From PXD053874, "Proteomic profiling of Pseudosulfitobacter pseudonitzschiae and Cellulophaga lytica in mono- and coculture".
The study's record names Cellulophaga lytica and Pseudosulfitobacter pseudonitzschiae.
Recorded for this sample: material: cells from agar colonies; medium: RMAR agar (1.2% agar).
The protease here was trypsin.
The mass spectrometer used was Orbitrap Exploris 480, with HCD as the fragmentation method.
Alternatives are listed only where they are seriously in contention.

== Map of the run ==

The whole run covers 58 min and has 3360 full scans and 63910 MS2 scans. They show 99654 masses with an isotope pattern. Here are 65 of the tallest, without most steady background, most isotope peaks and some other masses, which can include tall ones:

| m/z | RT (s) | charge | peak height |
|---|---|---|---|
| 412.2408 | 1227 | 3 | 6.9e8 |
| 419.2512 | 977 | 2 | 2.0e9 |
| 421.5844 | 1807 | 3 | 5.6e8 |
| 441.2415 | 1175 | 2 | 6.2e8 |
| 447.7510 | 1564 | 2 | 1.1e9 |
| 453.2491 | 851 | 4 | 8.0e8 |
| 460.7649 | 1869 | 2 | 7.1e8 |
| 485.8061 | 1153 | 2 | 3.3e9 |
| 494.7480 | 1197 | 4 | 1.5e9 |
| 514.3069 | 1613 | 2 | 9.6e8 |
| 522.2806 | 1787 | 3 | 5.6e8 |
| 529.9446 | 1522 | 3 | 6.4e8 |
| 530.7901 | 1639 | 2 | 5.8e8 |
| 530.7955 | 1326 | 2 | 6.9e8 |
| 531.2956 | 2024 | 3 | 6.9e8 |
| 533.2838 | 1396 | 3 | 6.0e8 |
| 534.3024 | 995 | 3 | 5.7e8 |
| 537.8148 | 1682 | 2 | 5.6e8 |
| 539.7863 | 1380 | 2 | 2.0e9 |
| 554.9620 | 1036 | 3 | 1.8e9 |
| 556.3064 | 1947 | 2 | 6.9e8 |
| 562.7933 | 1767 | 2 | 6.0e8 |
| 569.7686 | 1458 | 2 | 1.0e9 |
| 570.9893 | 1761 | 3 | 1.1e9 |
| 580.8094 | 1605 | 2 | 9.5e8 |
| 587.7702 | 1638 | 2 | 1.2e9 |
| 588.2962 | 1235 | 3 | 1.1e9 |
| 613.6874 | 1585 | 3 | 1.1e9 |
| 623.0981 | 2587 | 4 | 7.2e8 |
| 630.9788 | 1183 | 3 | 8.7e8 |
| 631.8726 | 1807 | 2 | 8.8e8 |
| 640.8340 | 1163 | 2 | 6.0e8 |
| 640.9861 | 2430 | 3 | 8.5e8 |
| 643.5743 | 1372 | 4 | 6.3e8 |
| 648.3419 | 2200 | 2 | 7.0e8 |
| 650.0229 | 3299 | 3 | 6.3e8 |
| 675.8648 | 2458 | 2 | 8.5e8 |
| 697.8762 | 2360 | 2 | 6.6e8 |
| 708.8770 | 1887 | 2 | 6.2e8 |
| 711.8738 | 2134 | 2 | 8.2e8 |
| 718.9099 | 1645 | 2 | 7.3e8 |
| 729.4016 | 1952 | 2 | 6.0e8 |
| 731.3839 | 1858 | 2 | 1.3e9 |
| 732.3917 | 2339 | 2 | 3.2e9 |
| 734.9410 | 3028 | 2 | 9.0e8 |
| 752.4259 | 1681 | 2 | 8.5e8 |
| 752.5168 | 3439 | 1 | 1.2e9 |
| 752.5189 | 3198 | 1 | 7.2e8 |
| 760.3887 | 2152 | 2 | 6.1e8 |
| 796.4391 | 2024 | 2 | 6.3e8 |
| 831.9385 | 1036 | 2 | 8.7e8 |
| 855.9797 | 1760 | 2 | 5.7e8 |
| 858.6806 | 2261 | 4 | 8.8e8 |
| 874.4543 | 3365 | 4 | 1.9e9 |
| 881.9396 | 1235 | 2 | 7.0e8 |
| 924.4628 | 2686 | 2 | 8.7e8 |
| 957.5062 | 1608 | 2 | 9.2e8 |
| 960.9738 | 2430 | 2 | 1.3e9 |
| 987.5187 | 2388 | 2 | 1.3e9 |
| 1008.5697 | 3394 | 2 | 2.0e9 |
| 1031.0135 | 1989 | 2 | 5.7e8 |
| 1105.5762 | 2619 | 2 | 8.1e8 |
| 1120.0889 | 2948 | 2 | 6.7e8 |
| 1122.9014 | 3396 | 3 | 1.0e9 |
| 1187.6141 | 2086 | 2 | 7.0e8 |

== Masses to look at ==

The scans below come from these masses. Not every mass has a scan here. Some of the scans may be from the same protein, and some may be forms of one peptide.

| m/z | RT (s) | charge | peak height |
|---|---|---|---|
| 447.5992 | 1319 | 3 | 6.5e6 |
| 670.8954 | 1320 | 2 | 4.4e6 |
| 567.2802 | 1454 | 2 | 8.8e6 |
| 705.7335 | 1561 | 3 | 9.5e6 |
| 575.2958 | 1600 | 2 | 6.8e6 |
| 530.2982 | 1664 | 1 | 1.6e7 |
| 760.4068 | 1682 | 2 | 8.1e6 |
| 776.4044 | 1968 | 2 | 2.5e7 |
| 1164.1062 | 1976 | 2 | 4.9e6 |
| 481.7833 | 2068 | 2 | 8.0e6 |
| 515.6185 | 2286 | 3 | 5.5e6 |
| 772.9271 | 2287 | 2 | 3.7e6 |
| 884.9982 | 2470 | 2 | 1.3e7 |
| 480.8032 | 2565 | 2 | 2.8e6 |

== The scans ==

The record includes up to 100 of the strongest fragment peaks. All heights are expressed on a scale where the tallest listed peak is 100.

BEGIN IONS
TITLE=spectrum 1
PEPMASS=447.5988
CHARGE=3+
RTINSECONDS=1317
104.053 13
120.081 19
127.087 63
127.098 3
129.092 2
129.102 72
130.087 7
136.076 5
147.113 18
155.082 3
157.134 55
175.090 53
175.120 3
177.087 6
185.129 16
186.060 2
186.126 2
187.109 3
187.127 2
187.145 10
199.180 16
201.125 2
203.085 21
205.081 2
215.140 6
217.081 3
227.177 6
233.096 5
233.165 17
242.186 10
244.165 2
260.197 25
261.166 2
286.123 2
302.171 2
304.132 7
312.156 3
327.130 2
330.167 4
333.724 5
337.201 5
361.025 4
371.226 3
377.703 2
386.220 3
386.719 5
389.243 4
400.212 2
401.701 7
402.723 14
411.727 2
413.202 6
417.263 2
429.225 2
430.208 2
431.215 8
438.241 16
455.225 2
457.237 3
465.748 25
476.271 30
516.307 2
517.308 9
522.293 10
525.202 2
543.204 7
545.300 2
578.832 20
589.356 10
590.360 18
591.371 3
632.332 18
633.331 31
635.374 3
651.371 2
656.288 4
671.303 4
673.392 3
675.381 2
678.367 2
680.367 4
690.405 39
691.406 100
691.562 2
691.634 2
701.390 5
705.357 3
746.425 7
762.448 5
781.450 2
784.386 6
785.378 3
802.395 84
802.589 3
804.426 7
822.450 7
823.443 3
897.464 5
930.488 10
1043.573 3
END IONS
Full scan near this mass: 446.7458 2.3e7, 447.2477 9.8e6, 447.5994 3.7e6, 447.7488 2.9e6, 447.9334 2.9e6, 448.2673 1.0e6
Best hit: ALLLKPNDSEIK
Match confidence: firm
Source protein: Tetratricopeptide TPR_1 repeat-containing protein (Celly_1146, F0RFM6)
Fragment annotation: y(1)-H2O at 129.10, y(1)-NH3 at 130.09, y(1) at 147.11, a(2) at 157.13, b(2) at 185.13, y(2)-H2O at 242.19, y(2) at 260.20, int SEI-H2O at 312.16, int PND at 327.13, int SEI at 330.17, y(3)-H2O at 371.23, y(3) at 389.24, y(7)++ at 401.70, int KPND at 455.23, y(8)-NH3++ at 457.24, y(8)++ at 465.75, y(4) at 476.27, y(9)++ at 522.29, int PNDSE at 543.20, y(10)++ at 578.83, y(11)++ at 635.37, int PNDSEI at 656.29, y(7)-H2O at 784.39, y(7) at 802.40, y(8) at 930.49, y(9) at 1043.57

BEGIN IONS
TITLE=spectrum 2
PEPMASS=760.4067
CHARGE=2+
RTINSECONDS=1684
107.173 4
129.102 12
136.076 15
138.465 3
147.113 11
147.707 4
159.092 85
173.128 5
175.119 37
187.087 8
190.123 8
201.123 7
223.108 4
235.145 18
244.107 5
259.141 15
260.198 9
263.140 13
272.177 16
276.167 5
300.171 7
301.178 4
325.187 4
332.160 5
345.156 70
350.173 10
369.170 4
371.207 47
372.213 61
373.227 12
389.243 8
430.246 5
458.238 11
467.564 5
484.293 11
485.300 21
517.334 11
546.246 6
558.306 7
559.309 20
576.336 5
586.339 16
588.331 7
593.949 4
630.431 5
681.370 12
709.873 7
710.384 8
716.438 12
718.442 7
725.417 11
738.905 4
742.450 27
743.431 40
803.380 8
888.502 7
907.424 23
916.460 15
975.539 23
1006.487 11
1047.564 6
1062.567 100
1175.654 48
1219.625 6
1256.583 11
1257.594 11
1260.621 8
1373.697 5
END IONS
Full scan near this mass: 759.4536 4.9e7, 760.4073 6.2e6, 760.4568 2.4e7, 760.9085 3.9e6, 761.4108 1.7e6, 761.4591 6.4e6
Best hit: TGWISSEEIKEIK
Match confidence: firm
Source protein: Tetratricopeptide TPR_1 repeat-containing protein (Celly_1146, F0RFM6)
Fragment annotation: y(1)-H2O at 129.10, y(1) at 147.11, W immonium at 159.09, int IS-CO at 173.13, int IS at 201.12, int GW at 244.11, y(2) at 260.20, int WI-CO at 272.18, int WI at 300.17, b(3) at 345.16, y(3)-NH3 at 372.21, y(3) at 389.24, a(4) at 430.25, b(4) at 458.24, y(4) at 517.33, y(10)++ at 588.33, y(11)++ at 681.37, y(12)++ at 709.87, y(7) at 888.50, y(8) at 975.54, y(9) at 1062.57, y(10) at 1175.65, b(11) at 1260.62, b(12) at 1373.70

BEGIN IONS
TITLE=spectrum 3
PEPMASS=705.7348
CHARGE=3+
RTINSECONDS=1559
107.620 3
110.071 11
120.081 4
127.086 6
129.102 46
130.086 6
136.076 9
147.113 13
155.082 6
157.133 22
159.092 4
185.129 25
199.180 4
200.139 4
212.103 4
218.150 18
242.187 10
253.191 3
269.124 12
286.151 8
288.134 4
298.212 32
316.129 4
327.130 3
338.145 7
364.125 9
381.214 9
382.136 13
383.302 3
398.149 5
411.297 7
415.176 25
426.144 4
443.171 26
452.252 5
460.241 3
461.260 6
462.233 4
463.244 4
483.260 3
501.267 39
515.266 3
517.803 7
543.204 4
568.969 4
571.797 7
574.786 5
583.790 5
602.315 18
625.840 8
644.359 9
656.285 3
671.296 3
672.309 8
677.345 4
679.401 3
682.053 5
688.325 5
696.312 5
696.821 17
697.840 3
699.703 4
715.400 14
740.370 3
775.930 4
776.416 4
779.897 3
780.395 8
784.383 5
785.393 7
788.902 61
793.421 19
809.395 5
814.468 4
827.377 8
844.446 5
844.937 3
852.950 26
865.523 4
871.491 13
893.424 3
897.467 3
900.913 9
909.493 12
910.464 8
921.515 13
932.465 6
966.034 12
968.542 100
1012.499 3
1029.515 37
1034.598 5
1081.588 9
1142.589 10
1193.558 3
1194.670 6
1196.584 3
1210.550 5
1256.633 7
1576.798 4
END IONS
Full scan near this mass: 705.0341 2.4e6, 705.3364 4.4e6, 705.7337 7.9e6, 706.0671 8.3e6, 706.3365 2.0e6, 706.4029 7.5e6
Compared with scan 1, the neutral mass is about 774.41 Da heavier. The peaks in common include that scan's b(2) and y(1). Moved by the same mass, divided by the ion's charge: that scan's y(2) to 1034.60 (y(9) here), y(7) to 1576.80 (y(14) here), y(7)++ to 788.90 (y(14)++ here), y(8)++ to 852.95 (y(15)++ here), y(9)++ to 909.49 (y(16)++ here).
Best hit: ALLLKPNDSEIKNNLAYAK
Match confidence: firm
Source protein: Tetratricopeptide TPR_1 repeat-containing protein (Celly_1146, F0RFM6)
Fragment annotation: y(1)-H2O at 129.10, y(1)-NH3 at 130.09, Y immonium at 136.08, y(1) at 147.11, a(2) at 157.13, b(2) at 185.13, y(2)-H2O at 200.14, y(2) at 218.15, b(3) at 298.21, int PND at 327.13, y(3) at 381.21, a(4) at 383.30, b(4) at 411.30, y(4) at 452.25, y(8)++ at 461.26, int NLAY at 462.23, y(9)++ at 517.80, int PNDSE at 543.20, y(11)++ at 625.84, y(17)+++ at 644.36, int PNDSEI at 656.29, y(18)+++ at 682.05, y(13)++ at 740.37, b(14)++ at 775.93, y(14)-H2O++ at 779.90, y(14)-NH3++ at 780.40, y(14)++ at 788.90, y(7) at 793.42, y(15)++ at 852.95, y(16)++ at 909.49, y(8) at 921.52, y(17)++ at 966.03, y(9) at 1034.60, b(10) at 1081.59, b(11) at 1194.67, y(14) at 1576.80

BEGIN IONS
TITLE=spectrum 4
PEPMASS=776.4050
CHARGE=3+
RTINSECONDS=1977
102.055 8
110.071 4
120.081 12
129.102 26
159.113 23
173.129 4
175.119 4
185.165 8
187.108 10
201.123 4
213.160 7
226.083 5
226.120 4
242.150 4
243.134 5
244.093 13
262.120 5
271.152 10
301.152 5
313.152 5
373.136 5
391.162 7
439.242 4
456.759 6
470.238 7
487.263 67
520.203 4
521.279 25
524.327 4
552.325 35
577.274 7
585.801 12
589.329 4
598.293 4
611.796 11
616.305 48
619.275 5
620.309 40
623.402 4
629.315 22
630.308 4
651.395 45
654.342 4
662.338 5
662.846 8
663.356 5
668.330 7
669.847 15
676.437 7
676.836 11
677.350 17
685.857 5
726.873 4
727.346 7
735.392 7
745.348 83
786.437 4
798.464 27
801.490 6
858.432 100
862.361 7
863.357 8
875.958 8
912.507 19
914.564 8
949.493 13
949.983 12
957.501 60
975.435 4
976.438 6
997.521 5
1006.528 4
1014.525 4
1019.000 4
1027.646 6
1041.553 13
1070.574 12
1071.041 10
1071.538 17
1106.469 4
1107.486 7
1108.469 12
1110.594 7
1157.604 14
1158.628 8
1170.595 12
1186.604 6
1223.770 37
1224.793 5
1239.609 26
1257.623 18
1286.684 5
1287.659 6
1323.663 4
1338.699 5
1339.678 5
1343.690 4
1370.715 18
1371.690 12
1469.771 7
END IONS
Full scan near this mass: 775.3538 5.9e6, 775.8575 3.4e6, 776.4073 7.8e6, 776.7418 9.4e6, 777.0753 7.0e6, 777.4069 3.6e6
Best hit: NRPAIVFNEESLVLEEPNTR
Match confidence: firm
Source protein: Tetratricopeptide TPR_1 repeat-containing protein (Celly_1146, F0RFM6)
Fragment annotation: E immonium at 102.06, F immonium at 120.08, int SL-CO at 173.13, y(1) at 175.12, int IV-CO at 185.17, int SL at 201.12, int IV at 213.16, int NE-H2O at 226.08, int LE at 243.13, int NE at 244.09, int FN at 262.12, b(2) at 271.15, int PNT at 313.15, int NEE at 373.14, int FNE at 391.16, b(4) at 439.24, b(8)++ at 456.76, y(4)-NH3 at 470.24, y(4) at 487.26, int FNEE at 520.20, b(9)++ at 521.28, a(5) at 524.33, b(5) at 552.33, b(10)++ at 585.80, y(5)-H2O at 598.29, y(5) at 616.31, b(11)-H2O++ at 620.31, a(6) at 623.40, b(11)++ at 629.32, b(6) at 651.40, b(12)-NH3++ at 677.35, b(12)++ at 685.86, b(13)-NH3++ at 726.87, b(13)++ at 735.39, y(6) at 745.35, b(7) at 798.46, y(7) at 858.43, b(8) at 912.51, y(8) at 957.50, b(9) at 1041.55, y(9) at 1070.57, b(10) at 1170.60, b(11)-H2O at 1239.61, b(11) at 1257.62, b(12) at 1370.72, b(13) at 1469.77

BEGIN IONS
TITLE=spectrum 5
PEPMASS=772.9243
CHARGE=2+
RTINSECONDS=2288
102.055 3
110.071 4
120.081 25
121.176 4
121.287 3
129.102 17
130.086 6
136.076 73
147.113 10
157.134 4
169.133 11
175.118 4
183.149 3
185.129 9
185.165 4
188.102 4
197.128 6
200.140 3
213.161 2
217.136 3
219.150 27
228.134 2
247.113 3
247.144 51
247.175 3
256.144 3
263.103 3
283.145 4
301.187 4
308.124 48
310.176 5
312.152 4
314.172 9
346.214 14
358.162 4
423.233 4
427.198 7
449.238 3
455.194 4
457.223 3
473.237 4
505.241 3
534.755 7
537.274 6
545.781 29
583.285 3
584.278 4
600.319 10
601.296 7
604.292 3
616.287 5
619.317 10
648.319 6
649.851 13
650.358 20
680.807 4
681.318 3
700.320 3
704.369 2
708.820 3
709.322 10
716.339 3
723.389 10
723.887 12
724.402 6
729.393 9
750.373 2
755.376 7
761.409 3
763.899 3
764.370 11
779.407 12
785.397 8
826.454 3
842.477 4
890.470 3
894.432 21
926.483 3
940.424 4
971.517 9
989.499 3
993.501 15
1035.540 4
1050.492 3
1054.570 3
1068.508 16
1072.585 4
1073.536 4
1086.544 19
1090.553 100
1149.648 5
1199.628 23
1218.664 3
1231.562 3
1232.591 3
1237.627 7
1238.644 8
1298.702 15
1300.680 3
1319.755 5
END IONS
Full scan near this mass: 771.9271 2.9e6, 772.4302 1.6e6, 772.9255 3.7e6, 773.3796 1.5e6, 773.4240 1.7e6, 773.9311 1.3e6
Best hit: VFVLDELKQYYK
Match confidence: firm
Source protein: Tetratricopeptide TPR_1 repeat-containing protein (Celly_1146, F0RFM6)
Fragment annotation: E immonium at 102.06, F immonium at 120.08, y(1)-H2O at 129.10, y(1)-NH3 at 130.09, Y immonium at 136.08, y(1) at 147.11, a(2) at 219.15, b(2) at 247.14, y(2) at 310.18, b(3) at 346.21, int LDE at 358.16, y(3) at 473.24, y(4)-H2O at 583.29, y(4)-NH3 at 584.28, y(9)++ at 600.32, y(4) at 601.30, y(10)++ at 649.85, y(11)++ at 723.39, y(11)++ isotope at 723.89, y(5) at 729.39, y(6) at 842.48, y(7) at 971.52, y(8) at 1086.54, y(9) at 1199.63, y(10) at 1298.70
Probable second peptide in the scan: SGYFPVDELNTFR [z=2] - y(1) at 175.12, b(3) at 308.12, y(3) at 423.23, b(4) at 455.19, y(4) at 537.27, y(5) at 650.36, y(6) at 779.41, y(7) at 894.43, y(8) at 993.50, y(9) at 1090.55, y(10) at 1237.63

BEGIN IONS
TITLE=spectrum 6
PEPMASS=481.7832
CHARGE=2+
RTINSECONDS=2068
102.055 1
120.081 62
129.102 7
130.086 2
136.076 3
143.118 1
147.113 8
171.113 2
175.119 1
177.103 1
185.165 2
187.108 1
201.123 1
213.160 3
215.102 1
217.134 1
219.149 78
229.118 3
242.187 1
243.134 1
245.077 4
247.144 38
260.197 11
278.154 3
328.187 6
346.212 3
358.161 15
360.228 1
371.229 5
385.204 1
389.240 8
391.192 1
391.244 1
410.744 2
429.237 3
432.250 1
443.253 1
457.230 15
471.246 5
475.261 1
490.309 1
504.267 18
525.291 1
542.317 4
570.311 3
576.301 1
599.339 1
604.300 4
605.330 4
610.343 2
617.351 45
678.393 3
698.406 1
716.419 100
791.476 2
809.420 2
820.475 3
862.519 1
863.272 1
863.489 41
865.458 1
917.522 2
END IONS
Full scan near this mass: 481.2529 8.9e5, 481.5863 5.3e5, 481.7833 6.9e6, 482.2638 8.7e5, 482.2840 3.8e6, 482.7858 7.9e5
Relative to scan 5, the neutral mass is about 582.28 Da lighter. The peaks in common include scan 5's b(2), b(3) and y(1). Moved by the same mass: scan 5's y(6) to 260.20 (y(2) here), y(7) to 389.24 (y(3) here), y(8) to 504.27 (y(4) here), y(9) to 617.35 (y(5) here), y(10) to 716.42 (y(6) here).
Best hit: VFVLDELK
Match confidence: firm
Source protein: Tetratricopeptide TPR_1 repeat-containing protein (Celly_1146, F0RFM6)
Fragment annotation: E immonium at 102.06, F immonium at 120.08, y(1)-H2O at 129.10, y(1)-NH3 at 130.09, y(1) at 147.11, int VL-CO at 185.17, int LD-CO at 201.12, int VL at 213.16, a(2) at 219.15, int LD at 229.12, y(2)-H2O at 242.19, int EL at 243.13, int DE at 245.08, b(2) at 247.14, y(2) at 260.20, int VLD at 328.19, b(3) at 346.21, int LDE at 358.16, int FVL at 360.23, y(3)-H2O at 371.23, y(3) at 389.24, y(7)++ at 432.25, int VLDE at 457.23, int LDEL at 471.25, y(4) at 504.27, y(5)-H2O at 599.34, y(5) at 617.35, y(6)-H2O at 698.41, y(6) at 716.42, y(7) at 863.49

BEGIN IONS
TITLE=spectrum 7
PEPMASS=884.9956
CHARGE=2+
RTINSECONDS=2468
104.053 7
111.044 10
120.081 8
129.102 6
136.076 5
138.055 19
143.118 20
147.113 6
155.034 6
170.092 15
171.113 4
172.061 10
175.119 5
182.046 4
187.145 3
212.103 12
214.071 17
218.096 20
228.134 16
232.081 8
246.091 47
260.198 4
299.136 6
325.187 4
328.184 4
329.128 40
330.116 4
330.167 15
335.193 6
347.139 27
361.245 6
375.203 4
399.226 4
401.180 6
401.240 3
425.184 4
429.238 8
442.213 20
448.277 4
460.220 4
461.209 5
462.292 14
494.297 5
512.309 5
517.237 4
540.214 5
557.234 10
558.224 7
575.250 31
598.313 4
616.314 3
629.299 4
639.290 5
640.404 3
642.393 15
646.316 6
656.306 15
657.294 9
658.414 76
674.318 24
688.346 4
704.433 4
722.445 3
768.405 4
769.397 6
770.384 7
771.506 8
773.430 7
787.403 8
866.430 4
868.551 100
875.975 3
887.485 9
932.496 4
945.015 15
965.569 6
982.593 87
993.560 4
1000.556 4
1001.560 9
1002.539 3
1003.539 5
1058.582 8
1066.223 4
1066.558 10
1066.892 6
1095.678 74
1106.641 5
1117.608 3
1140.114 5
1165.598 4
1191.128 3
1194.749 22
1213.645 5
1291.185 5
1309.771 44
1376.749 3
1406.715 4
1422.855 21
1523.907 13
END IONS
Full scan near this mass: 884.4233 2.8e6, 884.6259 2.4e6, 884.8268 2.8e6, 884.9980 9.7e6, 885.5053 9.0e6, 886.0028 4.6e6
Best hit: NMTLDVINPLPVTTLK
Match confidence: firm
Source protein: Tetratricopeptide TPR_1 repeat-containing protein (Celly_1146, F0RFM6)
Fragment annotation: M immonium at 104.05, y(1)-H2O at 129.10, y(1) at 147.11, int NP at 212.10, a(2) at 218.10, int IN at 228.13, b(2) at 246.09, y(2) at 260.20, int INP at 325.19, b(3)-H2O at 329.13, b(3)-NH3 at 330.12, int TLD at 330.17, b(3) at 347.14, y(3) at 361.25, int PVTT at 399.23, int TLDV at 429.24, b(4)-H2O at 442.21, b(4) at 460.22, int MTLD at 461.21, y(4) at 462.29, int PVTTL at 512.31, b(5)-H2O at 557.23, b(5)-NH3 at 558.22, b(5) at 575.25, y(6)-H2O at 640.40, b(6)-H2O at 656.31, b(6)-NH3 at 657.29, y(6) at 658.41, b(6) at 674.32, b(7)-H2O at 769.40, b(7) at 787.40, y(8) at 868.55, y(9)-NH3 at 965.57, y(9) at 982.59, y(10) at 1095.68, y(11) at 1194.75, y(12) at 1309.77, y(13) at 1422.86, y(14) at 1523.91

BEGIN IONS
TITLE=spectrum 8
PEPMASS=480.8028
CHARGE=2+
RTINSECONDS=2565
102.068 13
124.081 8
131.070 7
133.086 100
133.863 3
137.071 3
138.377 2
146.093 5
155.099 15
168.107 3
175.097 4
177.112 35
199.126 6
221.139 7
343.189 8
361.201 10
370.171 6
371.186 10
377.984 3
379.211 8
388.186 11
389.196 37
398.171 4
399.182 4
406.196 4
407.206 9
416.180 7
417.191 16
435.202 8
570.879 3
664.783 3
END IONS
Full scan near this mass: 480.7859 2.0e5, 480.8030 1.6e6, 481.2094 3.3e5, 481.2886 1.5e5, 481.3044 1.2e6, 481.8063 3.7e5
Best hit: unassigned

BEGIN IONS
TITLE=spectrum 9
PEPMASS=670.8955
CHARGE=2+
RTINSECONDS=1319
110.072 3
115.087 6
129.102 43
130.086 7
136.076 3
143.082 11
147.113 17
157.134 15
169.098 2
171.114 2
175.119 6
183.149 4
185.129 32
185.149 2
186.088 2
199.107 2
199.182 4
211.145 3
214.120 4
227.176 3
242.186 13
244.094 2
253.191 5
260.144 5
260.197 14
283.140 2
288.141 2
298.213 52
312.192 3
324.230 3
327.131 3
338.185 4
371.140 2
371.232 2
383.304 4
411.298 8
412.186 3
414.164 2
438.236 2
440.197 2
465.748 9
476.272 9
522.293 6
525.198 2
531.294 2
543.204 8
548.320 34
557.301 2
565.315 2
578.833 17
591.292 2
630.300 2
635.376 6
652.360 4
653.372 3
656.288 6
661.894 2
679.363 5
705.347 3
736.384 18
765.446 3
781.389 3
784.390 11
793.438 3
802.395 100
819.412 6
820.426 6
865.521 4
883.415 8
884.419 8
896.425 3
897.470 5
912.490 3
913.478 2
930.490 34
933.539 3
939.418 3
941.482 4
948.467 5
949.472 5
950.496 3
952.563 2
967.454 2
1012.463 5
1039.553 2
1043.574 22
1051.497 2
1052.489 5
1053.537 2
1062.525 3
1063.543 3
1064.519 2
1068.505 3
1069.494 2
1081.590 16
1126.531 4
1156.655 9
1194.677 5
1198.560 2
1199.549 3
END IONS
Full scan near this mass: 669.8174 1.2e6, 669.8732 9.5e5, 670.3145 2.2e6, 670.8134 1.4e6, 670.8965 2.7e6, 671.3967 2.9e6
Same neutral mass as scan 1, at another charge and at about the same time. Recurring here: that scan's y(4), y(7), y(8), y(8)++, y(9), y(9)++, y(10)++ and y(11)++.
Best hit: ALLLKPNDSEIK
Match confidence: firm
Source protein: Tetratricopeptide TPR_1 repeat-containing protein (Celly_1146, F0RFM6)
Fragment annotation: y(1)-H2O at 129.10, y(1)-NH3 at 130.09, y(1) at 147.11, a(2) at 157.13, b(2) at 185.13, int LL-CO at 199.18, int LL at 227.18, y(2)-H2O at 242.19, y(2) at 260.20, b(3) at 298.21, int PND at 327.13, y(3)-H2O at 371.23, a(4) at 383.30, b(4) at 411.30, int PNDS at 414.16, y(8)++ at 465.75, y(4) at 476.27, y(9)++ at 522.29, int PNDSE at 543.20, y(10)++ at 578.83, y(5) at 591.29, y(11)++ at 635.38, int PNDSEI at 656.29, prec-H2O++ at 661.89, y(6) at 705.35, y(7)-H2O at 784.39, y(7) at 802.40, b(8) at 865.52, y(8) at 930.49, y(9) at 1043.57, b(10) at 1081.59, y(10) at 1156.66, b(11) at 1194.68
Probable second peptide in the scan: AAANEM(+15.99)GMPLYR [z=2] - b(2) at 143.08, y(1) at 175.12, b(3) at 214.12, y(2) at 338.19, y(4) at 548.32, y(5) at 679.36, y(6) at 736.38, y(7) at 883.42, y(8) at 1012.46

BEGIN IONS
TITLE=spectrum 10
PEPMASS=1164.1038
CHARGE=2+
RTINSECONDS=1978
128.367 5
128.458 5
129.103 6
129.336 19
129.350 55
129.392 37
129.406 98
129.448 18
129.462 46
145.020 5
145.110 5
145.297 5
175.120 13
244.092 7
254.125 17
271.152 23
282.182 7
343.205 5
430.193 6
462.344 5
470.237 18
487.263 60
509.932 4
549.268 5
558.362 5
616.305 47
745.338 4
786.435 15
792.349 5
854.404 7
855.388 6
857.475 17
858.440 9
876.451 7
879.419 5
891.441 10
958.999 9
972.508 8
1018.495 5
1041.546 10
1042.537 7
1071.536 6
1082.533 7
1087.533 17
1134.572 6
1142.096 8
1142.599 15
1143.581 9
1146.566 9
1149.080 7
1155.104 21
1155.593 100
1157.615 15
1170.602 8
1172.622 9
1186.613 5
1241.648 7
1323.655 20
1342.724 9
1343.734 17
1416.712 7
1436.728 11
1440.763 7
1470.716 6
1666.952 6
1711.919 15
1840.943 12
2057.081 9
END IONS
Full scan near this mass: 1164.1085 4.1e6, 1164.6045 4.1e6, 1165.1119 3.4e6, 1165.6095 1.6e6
Same neutral mass as scan 4, in a different charge state and at about the same time. The peaks in common include scan 4's b(2), b(9), b(10), y(1), y(4), y(5), y(6) and y(7).
Best hit: NRPAIVFNEESLVLEEPNTR
Match confidence: good
Source protein: Tetratricopeptide TPR_1 repeat-containing protein (Celly_1146, F0RFM6)
Fragment annotation: y(1) at 175.12, b(2)-NH3 at 254.13, b(2) at 271.15, int PAI at 282.18, y(4)-NH3 at 470.24, y(4) at 487.26, y(5) at 616.31, y(6) at 745.34, y(7) at 858.44, b(9) at 1041.55, a(10) at 1142.60, prec-H2O++ at 1155.10, prec-NH3++ at 1155.59, y(10) at 1157.62, b(10) at 1170.60, b(15) at 1711.92, b(16) at 1840.94, y(18) at 2057.08

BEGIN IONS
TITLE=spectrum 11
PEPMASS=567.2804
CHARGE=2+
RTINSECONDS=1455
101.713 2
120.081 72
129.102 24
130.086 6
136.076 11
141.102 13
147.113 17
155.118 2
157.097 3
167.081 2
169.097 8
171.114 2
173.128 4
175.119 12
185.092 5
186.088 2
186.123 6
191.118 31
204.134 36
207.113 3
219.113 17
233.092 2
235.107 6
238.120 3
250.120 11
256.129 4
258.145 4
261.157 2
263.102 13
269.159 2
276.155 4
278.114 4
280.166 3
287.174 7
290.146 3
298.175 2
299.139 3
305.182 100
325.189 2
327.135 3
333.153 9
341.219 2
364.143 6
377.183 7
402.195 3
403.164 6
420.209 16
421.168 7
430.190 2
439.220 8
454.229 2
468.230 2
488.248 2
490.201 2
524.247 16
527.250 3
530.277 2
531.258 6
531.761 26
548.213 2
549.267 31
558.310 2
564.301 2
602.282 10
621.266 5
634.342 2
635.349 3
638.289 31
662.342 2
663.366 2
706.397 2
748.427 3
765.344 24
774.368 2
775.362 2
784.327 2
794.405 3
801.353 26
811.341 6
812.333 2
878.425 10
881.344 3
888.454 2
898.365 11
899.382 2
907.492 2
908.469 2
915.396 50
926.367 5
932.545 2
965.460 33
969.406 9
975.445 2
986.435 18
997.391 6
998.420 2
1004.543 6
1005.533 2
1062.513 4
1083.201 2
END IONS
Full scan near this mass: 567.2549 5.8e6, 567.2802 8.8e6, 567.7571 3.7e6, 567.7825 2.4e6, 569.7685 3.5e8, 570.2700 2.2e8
Best hit: APSIYYYEK
Match confidence: firm
Source protein: Tetratricopeptide TPR_1 repeat-containing protein (Celly_1146, F0RFM6)
Fragment annotation: y(1)-H2O at 129.10, y(1)-NH3 at 130.09, Y immonium at 136.08, a(2) at 141.10, y(1) at 147.11, b(2) at 169.10, b(3)-H2O at 238.12, b(3) at 256.13, y(2)-H2O at 258.15, y(2) at 276.16, int PSI-H2O at 280.17, int PSI at 298.18, y(3) at 439.22, int YYY at 490.20, int SIYY at 527.25, y(8)++ at 531.76, y(4) at 602.28, y(5) at 765.34, y(6) at 878.43, y(7) at 965.46, y(8) at 1062.51

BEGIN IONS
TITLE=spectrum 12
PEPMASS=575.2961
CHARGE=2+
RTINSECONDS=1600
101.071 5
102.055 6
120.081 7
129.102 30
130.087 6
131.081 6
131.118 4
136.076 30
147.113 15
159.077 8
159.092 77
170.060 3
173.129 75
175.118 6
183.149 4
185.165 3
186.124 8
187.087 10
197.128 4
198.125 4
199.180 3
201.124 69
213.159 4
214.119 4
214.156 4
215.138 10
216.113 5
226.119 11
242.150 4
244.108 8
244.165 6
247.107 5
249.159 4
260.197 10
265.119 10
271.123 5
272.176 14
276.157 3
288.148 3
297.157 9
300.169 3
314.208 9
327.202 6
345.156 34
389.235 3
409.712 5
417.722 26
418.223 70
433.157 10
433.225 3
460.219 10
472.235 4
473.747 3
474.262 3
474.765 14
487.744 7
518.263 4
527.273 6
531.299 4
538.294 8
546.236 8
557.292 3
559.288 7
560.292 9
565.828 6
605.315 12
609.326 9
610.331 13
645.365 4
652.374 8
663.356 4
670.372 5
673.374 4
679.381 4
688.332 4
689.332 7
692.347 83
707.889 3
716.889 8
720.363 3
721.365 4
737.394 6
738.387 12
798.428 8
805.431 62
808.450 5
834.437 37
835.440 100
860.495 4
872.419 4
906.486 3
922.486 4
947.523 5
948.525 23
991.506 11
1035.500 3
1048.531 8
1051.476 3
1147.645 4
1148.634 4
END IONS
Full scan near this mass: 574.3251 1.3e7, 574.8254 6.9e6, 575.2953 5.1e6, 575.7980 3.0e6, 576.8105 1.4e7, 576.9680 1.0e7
Compared with scan 2, this peptide measures about 370.22 Da lighter. Shared peaks include scan 2's b(3), y(1) and y(2). Shifted by that mass: that scan's y(8) to 605.32 (y(5) here), y(9) to 692.35 (y(6) here), y(10) to 805.43 (y(7) here).
Best hit: TGWISSEEIK
Match confidence: firm
Source protein: Tetratricopeptide TPR_1 repeat-containing protein (Celly_1146, F0RFM6)
Fragment annotation: E immonium at 102.06, y(1)-H2O at 129.10, y(1)-NH3 at 130.09, a(2) at 131.08, y(1) at 147.11, b(2) at 159.08, W immonium at 159.09, y(2) at 260.20, b(3) at 345.16, int SSEE at 433.16, y(8)-NH3++ at 487.74, y(5) at 605.32, y(6) at 692.35, y(7) at 805.43, y(8) at 991.51, y(9) at 1048.53

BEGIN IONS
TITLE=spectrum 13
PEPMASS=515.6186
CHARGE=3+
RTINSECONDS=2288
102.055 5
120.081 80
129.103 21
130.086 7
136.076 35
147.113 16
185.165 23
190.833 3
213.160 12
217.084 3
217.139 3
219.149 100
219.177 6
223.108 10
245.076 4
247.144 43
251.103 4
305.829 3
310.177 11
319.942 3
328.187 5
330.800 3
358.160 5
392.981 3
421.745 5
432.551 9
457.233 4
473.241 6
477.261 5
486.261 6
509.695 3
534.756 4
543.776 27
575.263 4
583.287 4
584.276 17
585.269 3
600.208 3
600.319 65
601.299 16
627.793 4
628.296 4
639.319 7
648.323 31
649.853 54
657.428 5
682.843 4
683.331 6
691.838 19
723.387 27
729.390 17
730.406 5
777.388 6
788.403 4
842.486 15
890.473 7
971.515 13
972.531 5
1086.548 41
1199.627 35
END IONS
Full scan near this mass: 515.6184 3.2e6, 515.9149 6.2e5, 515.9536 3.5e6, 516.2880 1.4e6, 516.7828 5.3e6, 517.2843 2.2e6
Same neutral mass as scan 5, in a different charge state and at about the same time. Shared peaks include that scan's y(5), y(6), y(7), y(8), y(9), y(9)++, y(10)++ and y(11)++.
Best hit: VFVLDELKQYYK
Match confidence: firm
Source protein: Tetratricopeptide TPR_1 repeat-containing protein (Celly_1146, F0RFM6)
Fragment annotation: E immonium at 102.06, F immonium at 120.08, y(1)-H2O at 129.10, y(1)-NH3 at 130.09, Y immonium at 136.08, y(1) at 147.11, int VL-CO at 185.17, int VL at 213.16, int DE-CO at 217.08, a(2) at 219.15, int DE at 245.08, b(2) at 247.14, y(2) at 310.18, int VLD at 328.19, int LDE at 358.16, y(6)++ at 421.75, int VLDE at 457.23, y(3) at 473.24, y(7)-H2O++ at 477.26, y(7)++ at 486.26, y(8)++ at 543.78, y(4)-H2O at 583.29, y(4)-NH3 at 584.28, y(9)++ at 600.32, y(4) at 601.30, y(10)++ at 649.85, y(11)++ at 723.39, y(5) at 729.39, y(6) at 842.49, y(7) at 971.52, y(8) at 1086.55, y(9) at 1199.63

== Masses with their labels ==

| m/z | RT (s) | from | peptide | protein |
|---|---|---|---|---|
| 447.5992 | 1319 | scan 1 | ALLLKPNDSEIK | Tetratricopeptide TPR_1 repeat-containing protein (F0RFM6) |
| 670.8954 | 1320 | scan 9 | ALLLKPNDSEIK | Tetratricopeptide TPR_1 repeat-containing protein (F0RFM6) |
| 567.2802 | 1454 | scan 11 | APSIYYYEK | Tetratricopeptide TPR_1 repeat-containing protein (F0RFM6) |
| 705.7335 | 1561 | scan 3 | ALLLKPNDSEIKNNLAYAK | Tetratricopeptide TPR_1 repeat-containing protein (F0RFM6) |
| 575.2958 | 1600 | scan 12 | TGWISSEEIK | Tetratricopeptide TPR_1 repeat-containing protein (F0RFM6) |
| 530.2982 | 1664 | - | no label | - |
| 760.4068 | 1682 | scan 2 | TGWISSEEIKEIK | Tetratricopeptide TPR_1 repeat-containing protein (F0RFM6) |
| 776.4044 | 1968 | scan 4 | NRPAIVFNEESLVLEEPNTR | Tetratricopeptide TPR_1 repeat-containing protein (F0RFM6) |
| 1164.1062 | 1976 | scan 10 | NRPAIVFNEESLVLEEPNTR | Tetratricopeptide TPR_1 repeat-containing protein (F0RFM6) |
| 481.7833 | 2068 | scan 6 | VFVLDELK | Tetratricopeptide TPR_1 repeat-containing protein (F0RFM6) |
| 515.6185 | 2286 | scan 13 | VFVLDELKQYYK | Tetratricopeptide TPR_1 repeat-containing protein (F0RFM6) |
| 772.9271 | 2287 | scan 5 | VFVLDELKQYYK | Tetratricopeptide TPR_1 repeat-containing protein (F0RFM6) |
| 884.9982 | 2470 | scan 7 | NMTLDVINPLPVTTLK | Tetratricopeptide TPR_1 repeat-containing protein (F0RFM6) |
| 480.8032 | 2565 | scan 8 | no label | - |

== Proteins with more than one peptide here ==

- Scans 1, 2, 3, 4, 5, 6, 7, 9, 10, 11, 12 and 13: 9 peptides of Tetratricopeptide TPR_1 repeat-containing protein (Celly_1146, F0RFM6). These scans cover residues 71-114, 187-206, 219-230 and 238-250 of its 250 residues.